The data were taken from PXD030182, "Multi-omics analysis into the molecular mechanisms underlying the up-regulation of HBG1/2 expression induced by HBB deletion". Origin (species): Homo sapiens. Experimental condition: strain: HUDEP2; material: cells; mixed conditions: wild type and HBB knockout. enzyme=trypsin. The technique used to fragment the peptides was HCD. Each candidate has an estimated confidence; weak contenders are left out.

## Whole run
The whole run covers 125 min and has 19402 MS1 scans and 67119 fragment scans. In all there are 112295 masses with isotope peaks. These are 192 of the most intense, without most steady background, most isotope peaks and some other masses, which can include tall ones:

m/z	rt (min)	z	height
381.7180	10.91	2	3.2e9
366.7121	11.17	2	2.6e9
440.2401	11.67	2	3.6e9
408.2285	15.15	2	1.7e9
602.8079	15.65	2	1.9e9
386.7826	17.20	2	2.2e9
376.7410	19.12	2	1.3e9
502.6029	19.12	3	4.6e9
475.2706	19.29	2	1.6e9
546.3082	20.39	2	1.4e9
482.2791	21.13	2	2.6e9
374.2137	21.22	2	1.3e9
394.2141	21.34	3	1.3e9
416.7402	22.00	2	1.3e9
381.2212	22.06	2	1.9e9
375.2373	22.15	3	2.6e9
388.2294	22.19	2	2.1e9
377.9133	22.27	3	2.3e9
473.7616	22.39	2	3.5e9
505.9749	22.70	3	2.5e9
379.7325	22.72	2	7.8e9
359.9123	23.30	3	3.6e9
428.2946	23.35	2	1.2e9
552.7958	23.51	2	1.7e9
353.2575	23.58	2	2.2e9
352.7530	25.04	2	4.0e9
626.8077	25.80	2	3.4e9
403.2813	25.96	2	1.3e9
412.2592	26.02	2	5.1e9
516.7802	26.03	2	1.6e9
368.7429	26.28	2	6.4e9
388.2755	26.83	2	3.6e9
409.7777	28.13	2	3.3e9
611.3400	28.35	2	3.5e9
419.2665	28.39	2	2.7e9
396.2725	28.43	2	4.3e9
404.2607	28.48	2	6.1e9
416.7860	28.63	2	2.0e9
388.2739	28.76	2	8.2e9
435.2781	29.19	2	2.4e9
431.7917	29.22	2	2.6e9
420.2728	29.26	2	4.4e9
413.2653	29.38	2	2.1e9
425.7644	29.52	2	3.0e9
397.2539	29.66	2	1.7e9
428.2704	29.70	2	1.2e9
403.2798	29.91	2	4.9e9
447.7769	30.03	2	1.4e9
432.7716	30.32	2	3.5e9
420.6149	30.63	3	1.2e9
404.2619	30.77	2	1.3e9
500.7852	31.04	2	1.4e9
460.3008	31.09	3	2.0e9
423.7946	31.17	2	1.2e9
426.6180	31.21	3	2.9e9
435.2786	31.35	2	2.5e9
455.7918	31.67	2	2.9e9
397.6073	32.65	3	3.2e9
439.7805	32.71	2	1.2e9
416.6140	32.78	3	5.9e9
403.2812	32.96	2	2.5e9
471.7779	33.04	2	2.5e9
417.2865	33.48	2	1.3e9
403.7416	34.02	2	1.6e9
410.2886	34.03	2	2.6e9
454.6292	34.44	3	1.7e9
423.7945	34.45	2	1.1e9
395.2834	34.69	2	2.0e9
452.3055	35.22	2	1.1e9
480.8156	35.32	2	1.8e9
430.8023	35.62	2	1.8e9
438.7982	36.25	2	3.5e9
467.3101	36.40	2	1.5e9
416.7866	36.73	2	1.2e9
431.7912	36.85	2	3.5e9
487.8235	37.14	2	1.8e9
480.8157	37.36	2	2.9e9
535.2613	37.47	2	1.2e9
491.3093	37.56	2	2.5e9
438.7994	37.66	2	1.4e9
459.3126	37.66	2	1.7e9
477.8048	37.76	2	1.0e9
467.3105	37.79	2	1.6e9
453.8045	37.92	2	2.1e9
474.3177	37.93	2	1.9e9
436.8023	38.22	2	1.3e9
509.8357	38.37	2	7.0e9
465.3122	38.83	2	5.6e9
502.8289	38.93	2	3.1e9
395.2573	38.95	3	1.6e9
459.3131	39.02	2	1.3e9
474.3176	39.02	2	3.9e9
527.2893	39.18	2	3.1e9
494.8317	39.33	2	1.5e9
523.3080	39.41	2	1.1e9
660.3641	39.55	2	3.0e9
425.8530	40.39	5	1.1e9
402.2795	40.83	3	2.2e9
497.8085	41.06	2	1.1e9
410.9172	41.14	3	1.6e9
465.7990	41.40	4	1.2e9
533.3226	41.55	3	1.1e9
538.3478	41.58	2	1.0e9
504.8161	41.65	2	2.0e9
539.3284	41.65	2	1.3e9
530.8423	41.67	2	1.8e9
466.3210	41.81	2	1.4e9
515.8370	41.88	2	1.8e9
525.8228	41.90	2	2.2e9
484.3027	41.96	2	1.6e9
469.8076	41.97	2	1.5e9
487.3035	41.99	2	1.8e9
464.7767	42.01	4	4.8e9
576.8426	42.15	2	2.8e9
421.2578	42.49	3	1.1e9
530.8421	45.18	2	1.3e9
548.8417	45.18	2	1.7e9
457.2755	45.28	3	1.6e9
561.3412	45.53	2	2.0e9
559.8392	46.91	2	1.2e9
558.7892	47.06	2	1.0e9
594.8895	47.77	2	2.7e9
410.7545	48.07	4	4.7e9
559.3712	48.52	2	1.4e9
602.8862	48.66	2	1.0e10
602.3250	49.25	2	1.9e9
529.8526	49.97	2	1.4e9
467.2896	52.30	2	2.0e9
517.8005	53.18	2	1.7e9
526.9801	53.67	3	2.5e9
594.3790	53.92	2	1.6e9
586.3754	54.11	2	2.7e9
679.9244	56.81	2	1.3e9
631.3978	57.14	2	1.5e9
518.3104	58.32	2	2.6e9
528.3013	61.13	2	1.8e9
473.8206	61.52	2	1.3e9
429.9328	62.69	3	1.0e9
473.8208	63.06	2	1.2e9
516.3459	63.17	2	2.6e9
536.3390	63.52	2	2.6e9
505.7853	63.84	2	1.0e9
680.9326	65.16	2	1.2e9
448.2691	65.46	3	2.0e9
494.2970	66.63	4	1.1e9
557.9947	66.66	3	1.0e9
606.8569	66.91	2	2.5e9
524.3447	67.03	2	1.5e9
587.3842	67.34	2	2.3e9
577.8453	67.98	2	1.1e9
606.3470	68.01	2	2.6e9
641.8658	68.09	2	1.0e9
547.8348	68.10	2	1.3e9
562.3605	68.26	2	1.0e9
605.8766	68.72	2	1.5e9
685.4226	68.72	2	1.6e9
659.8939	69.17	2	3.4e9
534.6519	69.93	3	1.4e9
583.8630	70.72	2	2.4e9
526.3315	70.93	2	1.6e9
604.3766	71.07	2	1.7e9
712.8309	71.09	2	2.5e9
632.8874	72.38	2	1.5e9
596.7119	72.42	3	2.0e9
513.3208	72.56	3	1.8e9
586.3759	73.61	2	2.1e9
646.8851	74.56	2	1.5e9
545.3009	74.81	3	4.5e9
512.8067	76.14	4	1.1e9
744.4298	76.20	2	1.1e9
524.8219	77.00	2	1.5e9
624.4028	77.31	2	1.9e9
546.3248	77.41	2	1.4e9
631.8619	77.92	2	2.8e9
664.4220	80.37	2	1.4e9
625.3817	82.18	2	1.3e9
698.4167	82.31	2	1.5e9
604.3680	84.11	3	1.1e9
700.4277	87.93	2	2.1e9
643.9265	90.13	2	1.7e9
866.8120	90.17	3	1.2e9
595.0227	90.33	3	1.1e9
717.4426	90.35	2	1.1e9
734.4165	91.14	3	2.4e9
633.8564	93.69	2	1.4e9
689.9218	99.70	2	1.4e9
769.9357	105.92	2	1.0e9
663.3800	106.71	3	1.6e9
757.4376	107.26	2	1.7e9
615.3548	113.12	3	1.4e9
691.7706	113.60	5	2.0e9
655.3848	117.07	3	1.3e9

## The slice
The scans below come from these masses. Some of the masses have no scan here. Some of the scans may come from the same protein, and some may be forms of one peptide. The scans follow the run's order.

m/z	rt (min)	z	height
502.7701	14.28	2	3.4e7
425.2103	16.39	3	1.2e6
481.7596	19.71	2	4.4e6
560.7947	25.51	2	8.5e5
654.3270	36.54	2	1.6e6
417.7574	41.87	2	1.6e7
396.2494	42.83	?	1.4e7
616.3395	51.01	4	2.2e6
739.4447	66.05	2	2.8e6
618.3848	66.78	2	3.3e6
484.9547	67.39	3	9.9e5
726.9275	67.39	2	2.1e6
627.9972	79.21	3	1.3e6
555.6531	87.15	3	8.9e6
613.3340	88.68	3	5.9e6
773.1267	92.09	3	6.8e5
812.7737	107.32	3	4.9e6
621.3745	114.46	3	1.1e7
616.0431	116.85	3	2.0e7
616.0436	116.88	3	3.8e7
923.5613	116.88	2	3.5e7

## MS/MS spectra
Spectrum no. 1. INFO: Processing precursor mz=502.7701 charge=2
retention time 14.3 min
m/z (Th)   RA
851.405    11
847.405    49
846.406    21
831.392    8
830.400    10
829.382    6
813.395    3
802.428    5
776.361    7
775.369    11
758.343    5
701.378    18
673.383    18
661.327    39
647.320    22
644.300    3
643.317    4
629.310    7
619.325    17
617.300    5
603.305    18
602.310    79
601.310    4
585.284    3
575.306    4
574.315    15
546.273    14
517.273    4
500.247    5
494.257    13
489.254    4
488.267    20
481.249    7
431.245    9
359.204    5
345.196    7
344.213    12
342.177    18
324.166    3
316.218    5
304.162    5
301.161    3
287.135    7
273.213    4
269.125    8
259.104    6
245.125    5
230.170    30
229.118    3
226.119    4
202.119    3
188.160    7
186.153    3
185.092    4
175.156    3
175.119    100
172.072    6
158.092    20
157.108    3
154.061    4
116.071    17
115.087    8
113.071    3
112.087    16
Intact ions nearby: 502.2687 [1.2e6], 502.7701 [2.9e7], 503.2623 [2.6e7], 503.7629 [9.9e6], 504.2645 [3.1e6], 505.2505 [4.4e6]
Possible peptides:
1. (+229.16)-NSGNVER | 99%
Protein: 26S proteasome non-ATPase regulatory subunit 13 (PSMD13, Q9UNM6)
Peak labels:
112.087 immonium R-NH3
157.108 y1-H2O
158.092 y1-NH3
172.072 internal GN
175.119 y1
229.118 internal VE
230.170 whole tag
259.104 internal SGN
287.135 y2-NH3
304.162 y2
316.218 a1
344.213 b1
431.245 b2
488.267 b3
494.257 p-NH3^2
500.247 y4-NH3
517.273 y4
574.315 a4
585.284 b4-NH3
602.310 b4
643.317 y6-H2O
644.300 y6-NH3
661.327 y6
673.383 a5
701.378 b5
813.395 b6-NH3

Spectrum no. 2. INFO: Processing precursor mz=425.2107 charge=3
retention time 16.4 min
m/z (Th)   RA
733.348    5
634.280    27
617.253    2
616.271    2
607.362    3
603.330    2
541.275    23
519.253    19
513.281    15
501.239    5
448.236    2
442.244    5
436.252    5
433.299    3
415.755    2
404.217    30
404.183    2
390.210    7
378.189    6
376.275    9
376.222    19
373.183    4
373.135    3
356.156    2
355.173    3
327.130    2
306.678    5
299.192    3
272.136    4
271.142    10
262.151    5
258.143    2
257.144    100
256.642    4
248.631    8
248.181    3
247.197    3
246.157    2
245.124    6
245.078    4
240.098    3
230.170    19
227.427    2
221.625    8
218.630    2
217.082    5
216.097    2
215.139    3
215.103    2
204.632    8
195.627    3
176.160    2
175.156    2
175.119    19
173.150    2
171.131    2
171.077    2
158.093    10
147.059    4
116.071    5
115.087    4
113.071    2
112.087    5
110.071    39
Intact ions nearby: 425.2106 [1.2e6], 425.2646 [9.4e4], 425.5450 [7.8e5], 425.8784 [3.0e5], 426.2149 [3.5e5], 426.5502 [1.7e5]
Possible peptides:
1. [+229.1629]-C[+71.0371]HVDEQSR | 90%
Protein: Probable ATP-dependent RNA helicase DDX60-like (DDX60L, Q5H9U9)
Peak labels:
110.071 immonium H
112.087 immonium R-NH3
158.093 y1-NH3
175.119 y1
215.103 internal VD
216.097 internal QS
217.082 internal DE-CO
230.170 whole tag
245.078 internal DE
245.124 y2-NH3
262.151 y2
271.142 b2^2
373.135 internal DEQ
373.183 y3-NH3
376.222 a1
378.189 b4^2
390.210 y3
404.217 b1
501.239 y4-H2O
513.281 a2
519.253 y4
541.275 b2
616.271 y5-H2O
617.253 y5-NH3
634.280 y5
733.348 y6

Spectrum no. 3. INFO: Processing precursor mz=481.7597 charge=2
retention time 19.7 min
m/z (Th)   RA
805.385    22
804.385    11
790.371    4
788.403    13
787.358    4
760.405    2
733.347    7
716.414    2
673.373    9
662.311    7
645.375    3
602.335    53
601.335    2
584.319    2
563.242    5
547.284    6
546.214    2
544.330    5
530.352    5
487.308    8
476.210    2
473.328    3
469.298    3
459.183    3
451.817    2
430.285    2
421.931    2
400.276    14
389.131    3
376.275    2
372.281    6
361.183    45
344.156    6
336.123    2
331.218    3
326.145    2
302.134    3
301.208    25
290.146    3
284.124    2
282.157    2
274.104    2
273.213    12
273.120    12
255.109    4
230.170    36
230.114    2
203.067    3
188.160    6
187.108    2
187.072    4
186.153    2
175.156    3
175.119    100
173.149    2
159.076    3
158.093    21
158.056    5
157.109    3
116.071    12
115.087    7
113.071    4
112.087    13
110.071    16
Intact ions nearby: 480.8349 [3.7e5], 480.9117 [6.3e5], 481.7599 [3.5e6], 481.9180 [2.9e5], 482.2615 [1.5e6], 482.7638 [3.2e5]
Possible peptides:
1. (+229.16)-AVSDADR | 99%
Protein: Centrosomal protein of 290 kDa (CEP290, O15078)
Peak labels:
112.087 immonium R-NH3
157.109 y1-H2O
158.093 y1-NH3
159.076 internal DA-CO
175.119 y1
187.072 internal DA
187.108 internal VS
203.067 internal SD
230.170 whole tag
273.120 y2-NH3
273.213 a1
274.104 internal SDA
284.124 internal VSD-H2O
290.146 y2
301.208 b1
302.134 internal VSD
344.156 y3-NH3
361.183 y3
372.281 a2
389.131 internal SDAD
400.276 b2
459.183 y4-NH3
469.298 b3-H2O
476.210 y4
487.308 b3
546.214 y5-NH3
563.242 y5
584.319 b4-H2O
602.335 b4
645.375 a5
662.311 y6
673.373 b5
760.405 a6
788.403 b6

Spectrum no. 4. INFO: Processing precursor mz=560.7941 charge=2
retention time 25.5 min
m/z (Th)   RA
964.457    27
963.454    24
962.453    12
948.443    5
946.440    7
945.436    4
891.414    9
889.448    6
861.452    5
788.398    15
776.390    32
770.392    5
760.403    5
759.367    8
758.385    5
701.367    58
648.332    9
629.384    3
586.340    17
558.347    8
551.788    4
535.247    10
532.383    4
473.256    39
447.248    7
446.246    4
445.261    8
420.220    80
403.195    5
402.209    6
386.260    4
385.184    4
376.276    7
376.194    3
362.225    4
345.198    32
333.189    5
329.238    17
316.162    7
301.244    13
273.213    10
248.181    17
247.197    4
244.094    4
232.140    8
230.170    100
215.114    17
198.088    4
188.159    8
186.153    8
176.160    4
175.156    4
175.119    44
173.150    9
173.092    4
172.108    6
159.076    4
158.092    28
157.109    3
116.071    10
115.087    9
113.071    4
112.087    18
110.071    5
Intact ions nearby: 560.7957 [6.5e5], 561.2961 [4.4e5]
Possible peptides:
1. (+229.16)-DQLDSTGR | 99%
Protein: Transcription termination factor 2 (TTF2, Q9UNY4)
Peak labels:
112.087 immonium R-NH3
157.109 y1-H2O
158.092 y1-NH3
159.076 internal TG
175.119 y1
215.114 y2-NH3
230.170 whole tag
232.140 y2
316.162 y3-NH3
333.189 y3
345.198 b1
402.209 y4-H2O
403.195 y4-NH3
420.220 y4
445.261 a2
473.256 b2
535.247 y5
551.788 p-H2O^2
558.347 a3
586.340 b3
648.332 y6
701.367 b4
758.385 y7-H2O
759.367 y7-NH3
760.403 a5
770.392 b5-H2O
776.390 y7
788.398 b5
861.452 a6
889.448 b6

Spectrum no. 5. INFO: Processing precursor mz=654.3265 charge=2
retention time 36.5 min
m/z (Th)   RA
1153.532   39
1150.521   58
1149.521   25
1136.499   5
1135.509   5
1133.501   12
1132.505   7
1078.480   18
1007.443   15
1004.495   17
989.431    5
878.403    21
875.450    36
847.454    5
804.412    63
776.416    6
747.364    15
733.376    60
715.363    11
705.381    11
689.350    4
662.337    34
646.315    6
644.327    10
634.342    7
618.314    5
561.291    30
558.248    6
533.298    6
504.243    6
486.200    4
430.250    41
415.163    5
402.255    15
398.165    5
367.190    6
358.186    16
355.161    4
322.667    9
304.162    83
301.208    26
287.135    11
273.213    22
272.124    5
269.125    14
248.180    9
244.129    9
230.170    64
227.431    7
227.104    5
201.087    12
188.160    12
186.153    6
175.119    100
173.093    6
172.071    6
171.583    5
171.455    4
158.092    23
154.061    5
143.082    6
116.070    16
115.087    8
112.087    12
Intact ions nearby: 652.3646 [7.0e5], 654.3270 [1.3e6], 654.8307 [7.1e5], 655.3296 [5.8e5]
Possible peptides:
1. (+229.16)-AEMTAAAEER | 99%
Protein: Centrosomal protein of 290 kDa (CEP290, O15078)
Peak labels:
112.087 immonium R-NH3
115.087 internal AA-CO
143.082 internal AA
158.092 y1-NH3
173.093 internal TA
175.119 y1
201.087 internal AE
230.170 whole tag
244.129 internal TAA
272.124 internal AAE
273.213 a1
287.135 y2-NH3
301.208 b1
304.162 y2
402.255 a2
430.250 b2
504.243 y4
533.298 a3
558.248 y5-NH3
561.291 b3
634.342 a4
644.327 b4-H2O
646.315 y6
662.337 b4
705.381 a5
715.363 b5-H2O
733.376 b5
747.364 y7
776.416 a6
804.412 b6
847.454 a7
875.450 b7
878.403 y8
989.431 y9-H2O
1004.495 b8
1007.443 y9

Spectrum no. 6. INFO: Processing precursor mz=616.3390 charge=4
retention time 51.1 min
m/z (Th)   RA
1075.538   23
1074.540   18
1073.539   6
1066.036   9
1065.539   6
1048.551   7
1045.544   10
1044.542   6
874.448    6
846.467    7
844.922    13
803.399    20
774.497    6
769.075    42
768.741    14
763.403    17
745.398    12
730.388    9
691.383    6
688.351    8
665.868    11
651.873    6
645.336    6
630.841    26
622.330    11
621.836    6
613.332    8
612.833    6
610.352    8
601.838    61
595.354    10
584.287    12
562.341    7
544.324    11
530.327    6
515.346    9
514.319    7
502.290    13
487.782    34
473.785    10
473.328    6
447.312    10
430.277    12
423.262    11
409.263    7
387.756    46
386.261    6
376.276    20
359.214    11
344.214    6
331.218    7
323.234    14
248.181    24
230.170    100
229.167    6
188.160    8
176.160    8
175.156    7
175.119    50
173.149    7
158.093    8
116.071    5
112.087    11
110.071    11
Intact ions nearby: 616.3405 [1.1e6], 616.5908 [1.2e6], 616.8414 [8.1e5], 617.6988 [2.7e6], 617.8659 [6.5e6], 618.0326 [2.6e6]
Possible peptides:
1. (+229.16)-EK(+229.16)EEIDQENDELK(+229.16)R | 99%
Protein: Centrosomal protein of 290 kDa (CEP290, O15078)
Peak labels:
112.087 immonium R-NH3
158.093 y1-NH3
175.119 y1
230.170 whole tag
323.234 y3^2
331.218 a1
359.214 b1
387.756 y4^2
423.262 b3^2
487.782 b4^2
502.290 y6^2
515.346 y2-NH3
544.324 b5^2
601.838 b6^2
621.836 y8-H2O^2
622.330 y8-NH3^2
630.841 y8^2
665.868 b7^2
688.351 y9^2
730.388 b8^2
774.497 y4
844.922 b10^2

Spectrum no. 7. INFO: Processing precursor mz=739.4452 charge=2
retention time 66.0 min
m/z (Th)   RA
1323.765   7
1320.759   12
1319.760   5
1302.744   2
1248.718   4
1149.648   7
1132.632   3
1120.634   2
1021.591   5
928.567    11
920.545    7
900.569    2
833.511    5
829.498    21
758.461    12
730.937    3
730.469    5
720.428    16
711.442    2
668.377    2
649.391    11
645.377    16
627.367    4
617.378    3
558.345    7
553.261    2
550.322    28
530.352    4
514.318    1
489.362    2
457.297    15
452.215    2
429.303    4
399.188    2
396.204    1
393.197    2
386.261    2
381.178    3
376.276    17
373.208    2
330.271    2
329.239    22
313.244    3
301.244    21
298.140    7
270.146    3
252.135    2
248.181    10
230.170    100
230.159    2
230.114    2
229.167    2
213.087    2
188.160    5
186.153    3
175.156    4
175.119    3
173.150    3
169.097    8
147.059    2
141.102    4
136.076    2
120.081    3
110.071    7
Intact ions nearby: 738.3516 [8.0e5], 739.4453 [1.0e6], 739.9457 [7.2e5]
Possible peptides:
1. [+229.1629]-VQTSIAVC[+71.0371]K[+229.1629] | 90%
Protein: Transcription termination factor 2 (TTF2, Q9UNY4)
Peak labels:
230.114 internal QT
230.170 whole tag
301.244 a1
329.239 b1
373.208 internal TSIA
376.276 y1
429.303 a2
457.297 b2
530.352 a3
550.322 y2
558.345 b3
617.378 a4
627.367 b4-H2O
645.377 b4
649.391 y3
720.428 y4
730.469 a5
730.937 p-NH3^2
758.461 b5
829.498 b6
833.511 y5
900.569 a7
920.545 y6
928.567 b7
1021.591 y7
1132.632 y8-NH3
1149.648 y8

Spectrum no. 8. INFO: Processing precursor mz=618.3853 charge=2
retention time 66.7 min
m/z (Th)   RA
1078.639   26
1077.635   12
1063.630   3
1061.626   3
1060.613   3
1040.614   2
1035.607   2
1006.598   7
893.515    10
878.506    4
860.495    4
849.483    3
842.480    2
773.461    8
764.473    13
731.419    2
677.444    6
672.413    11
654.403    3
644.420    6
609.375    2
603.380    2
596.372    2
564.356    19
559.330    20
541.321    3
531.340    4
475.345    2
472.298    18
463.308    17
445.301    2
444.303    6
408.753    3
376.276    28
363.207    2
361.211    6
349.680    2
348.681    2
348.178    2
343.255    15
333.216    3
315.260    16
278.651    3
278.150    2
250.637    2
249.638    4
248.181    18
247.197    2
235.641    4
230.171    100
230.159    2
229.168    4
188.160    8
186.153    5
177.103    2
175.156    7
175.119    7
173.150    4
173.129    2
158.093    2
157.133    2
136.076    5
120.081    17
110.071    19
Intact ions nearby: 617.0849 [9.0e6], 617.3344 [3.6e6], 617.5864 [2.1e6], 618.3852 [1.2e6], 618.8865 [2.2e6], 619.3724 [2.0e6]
Possible peptides:
1. (+229.16)-LESITSK(+229.16) | 99%
Protein: Centrosomal protein of 290 kDa (CEP290, O15078)
Peak labels:
230.171 whole tag
315.260 a1
343.255 b1
376.276 y1
444.303 a2
445.301 y2-H2O
463.308 y2
472.298 b2
531.340 a3
541.321 b3-H2O
559.330 b3
564.356 y3
609.375 p-H2O^2
644.420 a4
654.403 b4-H2O
672.413 b4
677.444 y4
764.473 y5
773.461 b5
842.480 b6-H2O
860.495 b6
893.515 y6

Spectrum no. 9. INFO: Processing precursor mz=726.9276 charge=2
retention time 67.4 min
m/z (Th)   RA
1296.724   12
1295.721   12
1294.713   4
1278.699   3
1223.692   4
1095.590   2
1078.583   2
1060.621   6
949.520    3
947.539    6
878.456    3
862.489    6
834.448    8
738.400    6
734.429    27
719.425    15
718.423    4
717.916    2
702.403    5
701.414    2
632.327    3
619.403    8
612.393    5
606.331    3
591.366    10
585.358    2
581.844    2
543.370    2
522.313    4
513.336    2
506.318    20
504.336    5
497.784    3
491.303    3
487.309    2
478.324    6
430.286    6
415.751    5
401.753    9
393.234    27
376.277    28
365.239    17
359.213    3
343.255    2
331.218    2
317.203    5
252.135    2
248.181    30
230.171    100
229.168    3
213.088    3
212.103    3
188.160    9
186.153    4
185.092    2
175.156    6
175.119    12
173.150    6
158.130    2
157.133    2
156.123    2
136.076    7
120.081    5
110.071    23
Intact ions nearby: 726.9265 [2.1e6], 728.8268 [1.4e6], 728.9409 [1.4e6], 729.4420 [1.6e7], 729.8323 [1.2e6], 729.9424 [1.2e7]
Possible peptides:
1. (+229.16)-YLLDQSQK(+229.16) | 99%
Protein: Centrosomal protein of 290 kDa (CEP290, O15078)
Peak labels:
136.076 immonium Y
230.171 whole tag
365.239 a1
376.277 y1
393.234 b1
478.324 a2
487.309 y2-NH3
504.336 y2
506.318 b2
591.366 y3
619.403 b3
701.414 y4-H2O
702.403 y4-NH3
717.916 p-H2O^2
718.423 p-H2O^2 M+1
719.425 y4
734.429 b4
834.448 y5
862.489 b5
947.539 y6
949.520 b6
1060.621 y7

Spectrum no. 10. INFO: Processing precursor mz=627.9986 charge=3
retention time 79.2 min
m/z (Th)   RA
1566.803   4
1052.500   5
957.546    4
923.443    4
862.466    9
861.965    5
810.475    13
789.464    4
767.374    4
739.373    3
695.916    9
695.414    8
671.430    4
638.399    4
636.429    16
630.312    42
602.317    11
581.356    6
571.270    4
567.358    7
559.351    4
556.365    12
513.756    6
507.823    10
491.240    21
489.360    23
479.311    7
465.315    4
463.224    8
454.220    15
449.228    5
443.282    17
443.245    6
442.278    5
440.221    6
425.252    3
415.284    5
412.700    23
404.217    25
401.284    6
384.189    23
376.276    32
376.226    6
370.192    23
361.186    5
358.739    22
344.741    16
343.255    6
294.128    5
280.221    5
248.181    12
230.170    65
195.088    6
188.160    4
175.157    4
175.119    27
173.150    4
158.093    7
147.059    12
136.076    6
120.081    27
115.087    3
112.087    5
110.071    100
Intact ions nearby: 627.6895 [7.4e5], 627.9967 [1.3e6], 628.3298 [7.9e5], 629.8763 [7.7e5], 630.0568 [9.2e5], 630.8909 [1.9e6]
Possible peptides:
1. [+229.1629]-C[+71.0371]PEHGTFC[+71.0371]FLK[+229.1629] | 90%
Protein: Transcription termination factor 2 (TTF2, Q9UNY4)
Peak labels:
110.071 immonium H
120.081 immonium F
195.088 internal HG
230.170 whole tag
376.226 a1
376.276 y1
384.189 b4^2
404.217 b1
412.700 b5^2
454.220 b6-H2O^2
463.224 b6^2
489.360 y2
602.317 a3
630.312 b3
636.429 y3
739.373 a4
767.374 b4
810.475 y4
957.546 y5

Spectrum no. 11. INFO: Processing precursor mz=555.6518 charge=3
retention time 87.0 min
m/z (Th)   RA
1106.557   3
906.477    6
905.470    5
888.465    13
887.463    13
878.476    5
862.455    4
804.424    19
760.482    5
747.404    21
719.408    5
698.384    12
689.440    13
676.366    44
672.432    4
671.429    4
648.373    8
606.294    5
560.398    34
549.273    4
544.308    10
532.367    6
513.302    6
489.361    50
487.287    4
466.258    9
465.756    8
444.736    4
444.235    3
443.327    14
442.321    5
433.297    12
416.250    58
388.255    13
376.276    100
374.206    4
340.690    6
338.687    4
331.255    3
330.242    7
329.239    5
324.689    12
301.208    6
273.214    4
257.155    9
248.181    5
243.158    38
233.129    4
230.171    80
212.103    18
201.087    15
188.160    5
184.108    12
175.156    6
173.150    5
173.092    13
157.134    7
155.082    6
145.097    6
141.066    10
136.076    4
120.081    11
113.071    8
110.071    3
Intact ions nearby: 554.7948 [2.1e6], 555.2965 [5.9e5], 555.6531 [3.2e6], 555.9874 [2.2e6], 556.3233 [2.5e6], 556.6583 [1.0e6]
Possible peptides:
1. (+229.16)-WPYAGTAEAIK(+229.16) | 99%
Protein: Glutamine amidotransferase-like class 1 domain-containing protein 3, mitochondrial (GATD3, P0DPI2)
Peak labels:
136.076 immonium Y
145.097 internal TA-CO
155.082 internal TA-H2O
173.092 internal TA
201.087 internal AE
230.171 whole tag
376.276 y1
388.255 a1
416.250 b1
489.361 y2
513.302 b2
560.398 y3
648.373 a3
671.429 y4-H2O
676.366 b3
689.440 y4
719.408 a4
747.404 b4
760.482 y5
804.424 b5
887.463 b6-H2O
888.465 b6-H2O M+1
905.470 b6

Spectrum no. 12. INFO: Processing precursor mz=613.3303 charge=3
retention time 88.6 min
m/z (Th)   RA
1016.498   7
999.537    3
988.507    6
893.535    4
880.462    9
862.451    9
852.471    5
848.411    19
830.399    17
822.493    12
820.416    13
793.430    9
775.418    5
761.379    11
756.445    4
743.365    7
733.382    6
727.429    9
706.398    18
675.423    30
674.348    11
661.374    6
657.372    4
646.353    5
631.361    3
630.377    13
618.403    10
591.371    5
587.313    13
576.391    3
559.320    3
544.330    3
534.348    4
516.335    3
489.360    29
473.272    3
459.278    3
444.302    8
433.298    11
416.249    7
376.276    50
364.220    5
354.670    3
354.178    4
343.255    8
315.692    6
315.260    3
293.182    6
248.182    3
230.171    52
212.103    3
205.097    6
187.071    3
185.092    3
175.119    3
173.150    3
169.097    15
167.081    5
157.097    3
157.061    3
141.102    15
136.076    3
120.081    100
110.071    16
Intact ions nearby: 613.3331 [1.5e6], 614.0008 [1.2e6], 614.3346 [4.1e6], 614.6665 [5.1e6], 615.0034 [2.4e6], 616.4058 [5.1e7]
Possible peptides:
1. (+229.16)-WGNSSSPAFGELK(+229.16) | 90%
Protein: Methylenetetrahydrofolate reductase (NADPH) (MTHFR, P42898)
Peak labels:
120.081 immonium F
141.102 internal PA-CO
157.097 internal SP-CO
167.081 internal SP-H2O
169.097 internal PA
185.092 internal SP
187.071 internal GE
205.097 internal FG
230.171 whole tag
376.276 y1
416.249 b1
473.272 b2
489.360 y2
559.320 a3
587.313 b3
618.403 y3
646.353 a4
674.348 b4
675.423 y4
733.382 a5
743.365 b5-H2O
761.379 b5
820.416 a6
822.493 y5
830.399 b6-H2O
848.411 b6
893.535 y6
988.507 a8
1016.498 b8

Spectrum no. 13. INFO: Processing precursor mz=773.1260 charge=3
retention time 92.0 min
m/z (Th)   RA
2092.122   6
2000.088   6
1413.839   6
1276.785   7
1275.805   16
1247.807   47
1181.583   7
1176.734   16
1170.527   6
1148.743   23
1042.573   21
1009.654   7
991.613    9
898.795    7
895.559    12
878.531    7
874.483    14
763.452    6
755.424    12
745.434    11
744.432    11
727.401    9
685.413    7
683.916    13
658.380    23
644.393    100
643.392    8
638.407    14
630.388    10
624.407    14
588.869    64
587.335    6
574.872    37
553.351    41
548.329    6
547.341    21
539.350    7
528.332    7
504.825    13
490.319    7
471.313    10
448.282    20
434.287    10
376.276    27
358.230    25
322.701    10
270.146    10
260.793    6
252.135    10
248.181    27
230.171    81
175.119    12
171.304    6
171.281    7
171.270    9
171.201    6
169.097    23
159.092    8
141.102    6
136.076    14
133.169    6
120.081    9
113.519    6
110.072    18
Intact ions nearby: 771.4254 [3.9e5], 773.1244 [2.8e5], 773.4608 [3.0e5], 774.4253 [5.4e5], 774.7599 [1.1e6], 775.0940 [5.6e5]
Possible peptides:
1. (+229.16)-GLRPLELPAVPATEPGNK(+229.16) | 99%
Protein: Spindlin interactor and repressor of chromatin-binding protein (SPINDOC, Q9BUA3)
Peak labels:
141.102 internal PA-CO
169.097 internal PA
230.171 whole tag
252.135 internal PAT-H2O
270.146 internal PAT
322.701 y4^2
376.276 y1
448.282 b6^2
490.319 y2
504.825 b7^2
539.350 b3-NH3
547.341 y3
553.351 b8^2
588.869 b9^2
638.407 b10^2
644.393 y4
755.424 y5-H2O
874.483 y6
878.531 b6-NH3
895.559 b6
991.613 b7-NH3
1042.573 y8
1148.743 a9
1176.734 b9
1247.807 a10
1275.805 b10

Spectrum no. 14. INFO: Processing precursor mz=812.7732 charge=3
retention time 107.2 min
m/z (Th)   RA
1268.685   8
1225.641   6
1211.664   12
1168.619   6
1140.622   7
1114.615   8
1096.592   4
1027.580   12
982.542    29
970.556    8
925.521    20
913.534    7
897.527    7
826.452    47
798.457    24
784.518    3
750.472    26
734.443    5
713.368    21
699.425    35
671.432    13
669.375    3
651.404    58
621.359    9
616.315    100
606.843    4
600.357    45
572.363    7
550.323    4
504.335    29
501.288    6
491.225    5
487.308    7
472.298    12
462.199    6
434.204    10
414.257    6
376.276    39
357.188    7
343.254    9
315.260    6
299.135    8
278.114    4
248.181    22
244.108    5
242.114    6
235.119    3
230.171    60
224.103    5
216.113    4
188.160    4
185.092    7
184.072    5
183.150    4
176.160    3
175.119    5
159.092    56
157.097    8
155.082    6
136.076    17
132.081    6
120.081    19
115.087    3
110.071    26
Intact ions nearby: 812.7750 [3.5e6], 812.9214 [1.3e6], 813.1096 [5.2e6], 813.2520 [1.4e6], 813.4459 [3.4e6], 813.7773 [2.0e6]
Possible peptides:
1. (+229.16)-PSSDPIVGWGPSGGYVFQK(+229.16) | 99%
Protein: Methylenetetrahydrofolate reductase (NADPH) (MTHFR, P42898)
Peak labels:
120.081 immonium F
136.076 immonium Y
155.082 internal GP
157.097 internal VG
159.092 immonium W
185.092 internal PS
216.113 internal GW-CO
224.103 internal GPS-H2O
230.171 whole tag
242.114 internal GPS
244.108 internal GW
278.114 internal GGY
299.135 internal GPSG
376.276 y1
414.257 b2
462.199 internal PSGGY
487.308 y2-NH3
501.288 b3
504.335 y2
616.315 b4
651.404 y3
713.368 b5
750.472 y4
798.457 a6
826.452 b6
897.527 a7
913.534 y5
925.521 b7
970.556 y6
982.542 b8
1027.580 y7
1096.592 y8-H2O
1114.615 y8
1140.622 a9
1168.619 b9
1211.664 y9
1225.641 b10
1268.685 y10

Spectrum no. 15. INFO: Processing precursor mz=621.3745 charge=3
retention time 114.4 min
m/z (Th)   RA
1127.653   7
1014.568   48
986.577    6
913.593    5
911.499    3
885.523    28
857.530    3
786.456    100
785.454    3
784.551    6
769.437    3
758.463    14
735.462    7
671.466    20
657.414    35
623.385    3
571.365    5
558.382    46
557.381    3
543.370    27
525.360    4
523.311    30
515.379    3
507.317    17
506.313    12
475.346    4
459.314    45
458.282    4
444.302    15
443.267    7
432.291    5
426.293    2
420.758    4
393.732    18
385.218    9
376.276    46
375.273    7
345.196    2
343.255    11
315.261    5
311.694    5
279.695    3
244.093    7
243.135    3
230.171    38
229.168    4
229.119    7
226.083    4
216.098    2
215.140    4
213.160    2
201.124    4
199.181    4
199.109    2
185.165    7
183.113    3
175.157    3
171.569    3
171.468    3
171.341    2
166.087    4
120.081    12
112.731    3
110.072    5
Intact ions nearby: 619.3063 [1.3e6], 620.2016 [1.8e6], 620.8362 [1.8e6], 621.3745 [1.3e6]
Possible peptides:
1. (+229.16)-ITVNEVELLVM(+15.99)K(+229.16) | 99%
Protein: 26S proteasome non-ATPase regulatory subunit 13 (PSMD13, Q9UNM6)
Peak labels:
183.113 internal TV-H2O
185.165 internal LV-CO
201.124 internal TV
213.160 internal LV
215.140 internal EL-CO
216.098 internal NE-CO
226.083 internal NE-H2O
229.119 internal EV
230.171 whole tag
243.135 internal EL
244.093 internal NE
279.695 y3-CH4SO^2
311.694 y3^2
315.261 a1
343.255 b1
376.276 y1
426.293 b2-H2O
444.302 b2
459.314 y2-CH4SO
515.379 a3
523.311 y2
525.360 b3-H2O
543.370 b3
558.382 y3-CH4SO
657.414 b4
671.466 y4-CH4SO
735.462 y4
758.463 a5
769.437 b5-NH3
784.551 y5-CH4SO
786.456 b5
857.530 a6
885.523 b6
913.593 y6-CH4SO
986.577 a7
1014.568 b7
1127.653 b8

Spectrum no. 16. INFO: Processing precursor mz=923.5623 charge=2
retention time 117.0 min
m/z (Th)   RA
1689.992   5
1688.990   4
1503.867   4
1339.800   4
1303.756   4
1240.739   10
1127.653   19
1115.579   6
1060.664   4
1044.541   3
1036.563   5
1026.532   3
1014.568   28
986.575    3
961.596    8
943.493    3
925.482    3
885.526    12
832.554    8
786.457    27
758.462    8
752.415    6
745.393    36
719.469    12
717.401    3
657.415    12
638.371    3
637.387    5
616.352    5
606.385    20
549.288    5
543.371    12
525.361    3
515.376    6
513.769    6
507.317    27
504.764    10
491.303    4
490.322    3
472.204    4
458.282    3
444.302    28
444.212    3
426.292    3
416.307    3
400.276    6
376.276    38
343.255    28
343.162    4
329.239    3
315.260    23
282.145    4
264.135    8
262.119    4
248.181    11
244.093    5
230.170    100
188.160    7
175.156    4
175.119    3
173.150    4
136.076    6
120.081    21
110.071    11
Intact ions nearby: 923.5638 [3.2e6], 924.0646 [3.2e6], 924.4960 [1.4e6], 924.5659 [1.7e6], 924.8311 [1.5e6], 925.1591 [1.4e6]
Relative to scan 15, this peptide measures about 15.99 Da lighter. Shared peaks include that scan's b2, b3, b4, b5, b6, b7, b8 and y1. Moved by the same mass: that scan's y2 to 507.317, y4 to 719.469.
Possible peptides:
1. (+229.16)-ITVNEVELLVMK(+229.16) | 99%
Protein: 26S proteasome non-ATPase regulatory subunit 13 (PSMD13, Q9UNM6)
Peak labels:
230.170 whole tag
244.093 internal NE
315.260 a1
343.162 internal VNE
343.255 b1
376.276 y1
416.307 a2
426.292 b2-H2O
444.212 internal TVNE
444.302 b2
472.204 internal NEVE
507.317 y2
515.376 a3
525.361 b3-H2O
543.371 b3
606.385 y3
657.415 b4
719.469 y4
758.462 a5
786.457 b5
832.554 y5
885.526 b6
961.596 y6
986.575 a7
1014.568 b7
1060.664 y7
1127.653 b8
1240.739 b9
1303.756 y9
1339.800 b10
1503.867 y11

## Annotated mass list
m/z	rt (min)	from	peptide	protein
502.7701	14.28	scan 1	(+229.16)-NSGNVER	PSMD13
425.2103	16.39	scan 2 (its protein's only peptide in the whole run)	[+229.1629]-C[+71.0371]HVDEQSR	DDX60L (rests on one peptide)
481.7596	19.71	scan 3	(+229.16)-AVSDADR	CEP290
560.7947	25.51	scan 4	(+229.16)-DQLDSTGR	TTF2
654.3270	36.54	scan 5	(+229.16)-AEMTAAAEER	CEP290
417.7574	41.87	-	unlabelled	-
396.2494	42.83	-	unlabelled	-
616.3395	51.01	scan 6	(+229.16)-EK(+229.16)EEIDQENDELK(+229.16)R	CEP290
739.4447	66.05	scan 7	[+229.1629]-VQTSIAVC[+71.0371]K[+229.1629]	TTF2
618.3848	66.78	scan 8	(+229.16)-LESITSK(+229.16)	CEP290
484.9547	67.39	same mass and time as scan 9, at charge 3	(+229.16)-YLLDQSQK(+229.16)	CEP290
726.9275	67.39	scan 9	(+229.16)-YLLDQSQK(+229.16)	CEP290
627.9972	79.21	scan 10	[+229.1629]-C[+71.0371]PEHGTFC[+71.0371]FLK[+229.1629]	TTF2
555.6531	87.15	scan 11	(+229.16)-WPYAGTAEAIK(+229.16)	GATD3
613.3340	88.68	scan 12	(+229.16)-WGNSSSPAFGELK(+229.16)	MTHFR
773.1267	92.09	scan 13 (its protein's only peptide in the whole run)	(+229.16)-GLRPLELPAVPATEPGNK(+229.16)	SPINDOC (rests on one peptide)
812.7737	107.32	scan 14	(+229.16)-PSSDPIVGWGPSGGYVFQK(+229.16)	MTHFR
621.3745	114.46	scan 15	(+229.16)-ITVNEVELLVM(+15.99)K(+229.16)	PSMD13
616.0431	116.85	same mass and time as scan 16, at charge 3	(+229.16)-ITVNEVELLVMK(+229.16)	PSMD13
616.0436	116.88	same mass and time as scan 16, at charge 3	(+229.16)-ITVNEVELLVMK(+229.16)	PSMD13
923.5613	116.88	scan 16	(+229.16)-ITVNEVELLVMK(+229.16)	PSMD13

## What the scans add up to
- Scans 1, 15 and 16: 2 peptides of 26S proteasome non-ATPase regulatory subunit 13 (PSMD13, Q9UNM6). These scans cover residues 241-247 and 302-313 of its 376 residues.
- Scans 3, 5, 6, 8 and 9: 5 peptides of Centrosomal protein of 290 kDa (CEP290, O15078). These scans cover residues 1129-1135, 1221-1227, 1692-1699, 1753-1762 and 1839-1852 of its 2479 residues.
- Scans 4, 7 and 10: 3 peptides of Transcription termination factor 2 (TTF2, Q9UNY4). These scans cover residues 6-16, 747-755 and 823-830 of its 1162 residues.
- Scans 12 and 14: 2 peptides of Methylenetetrahydrofolate reductase (NADPH) (MTHFR, P42898). These scans cover residues 389-401 and 492-510 of its 656 residues.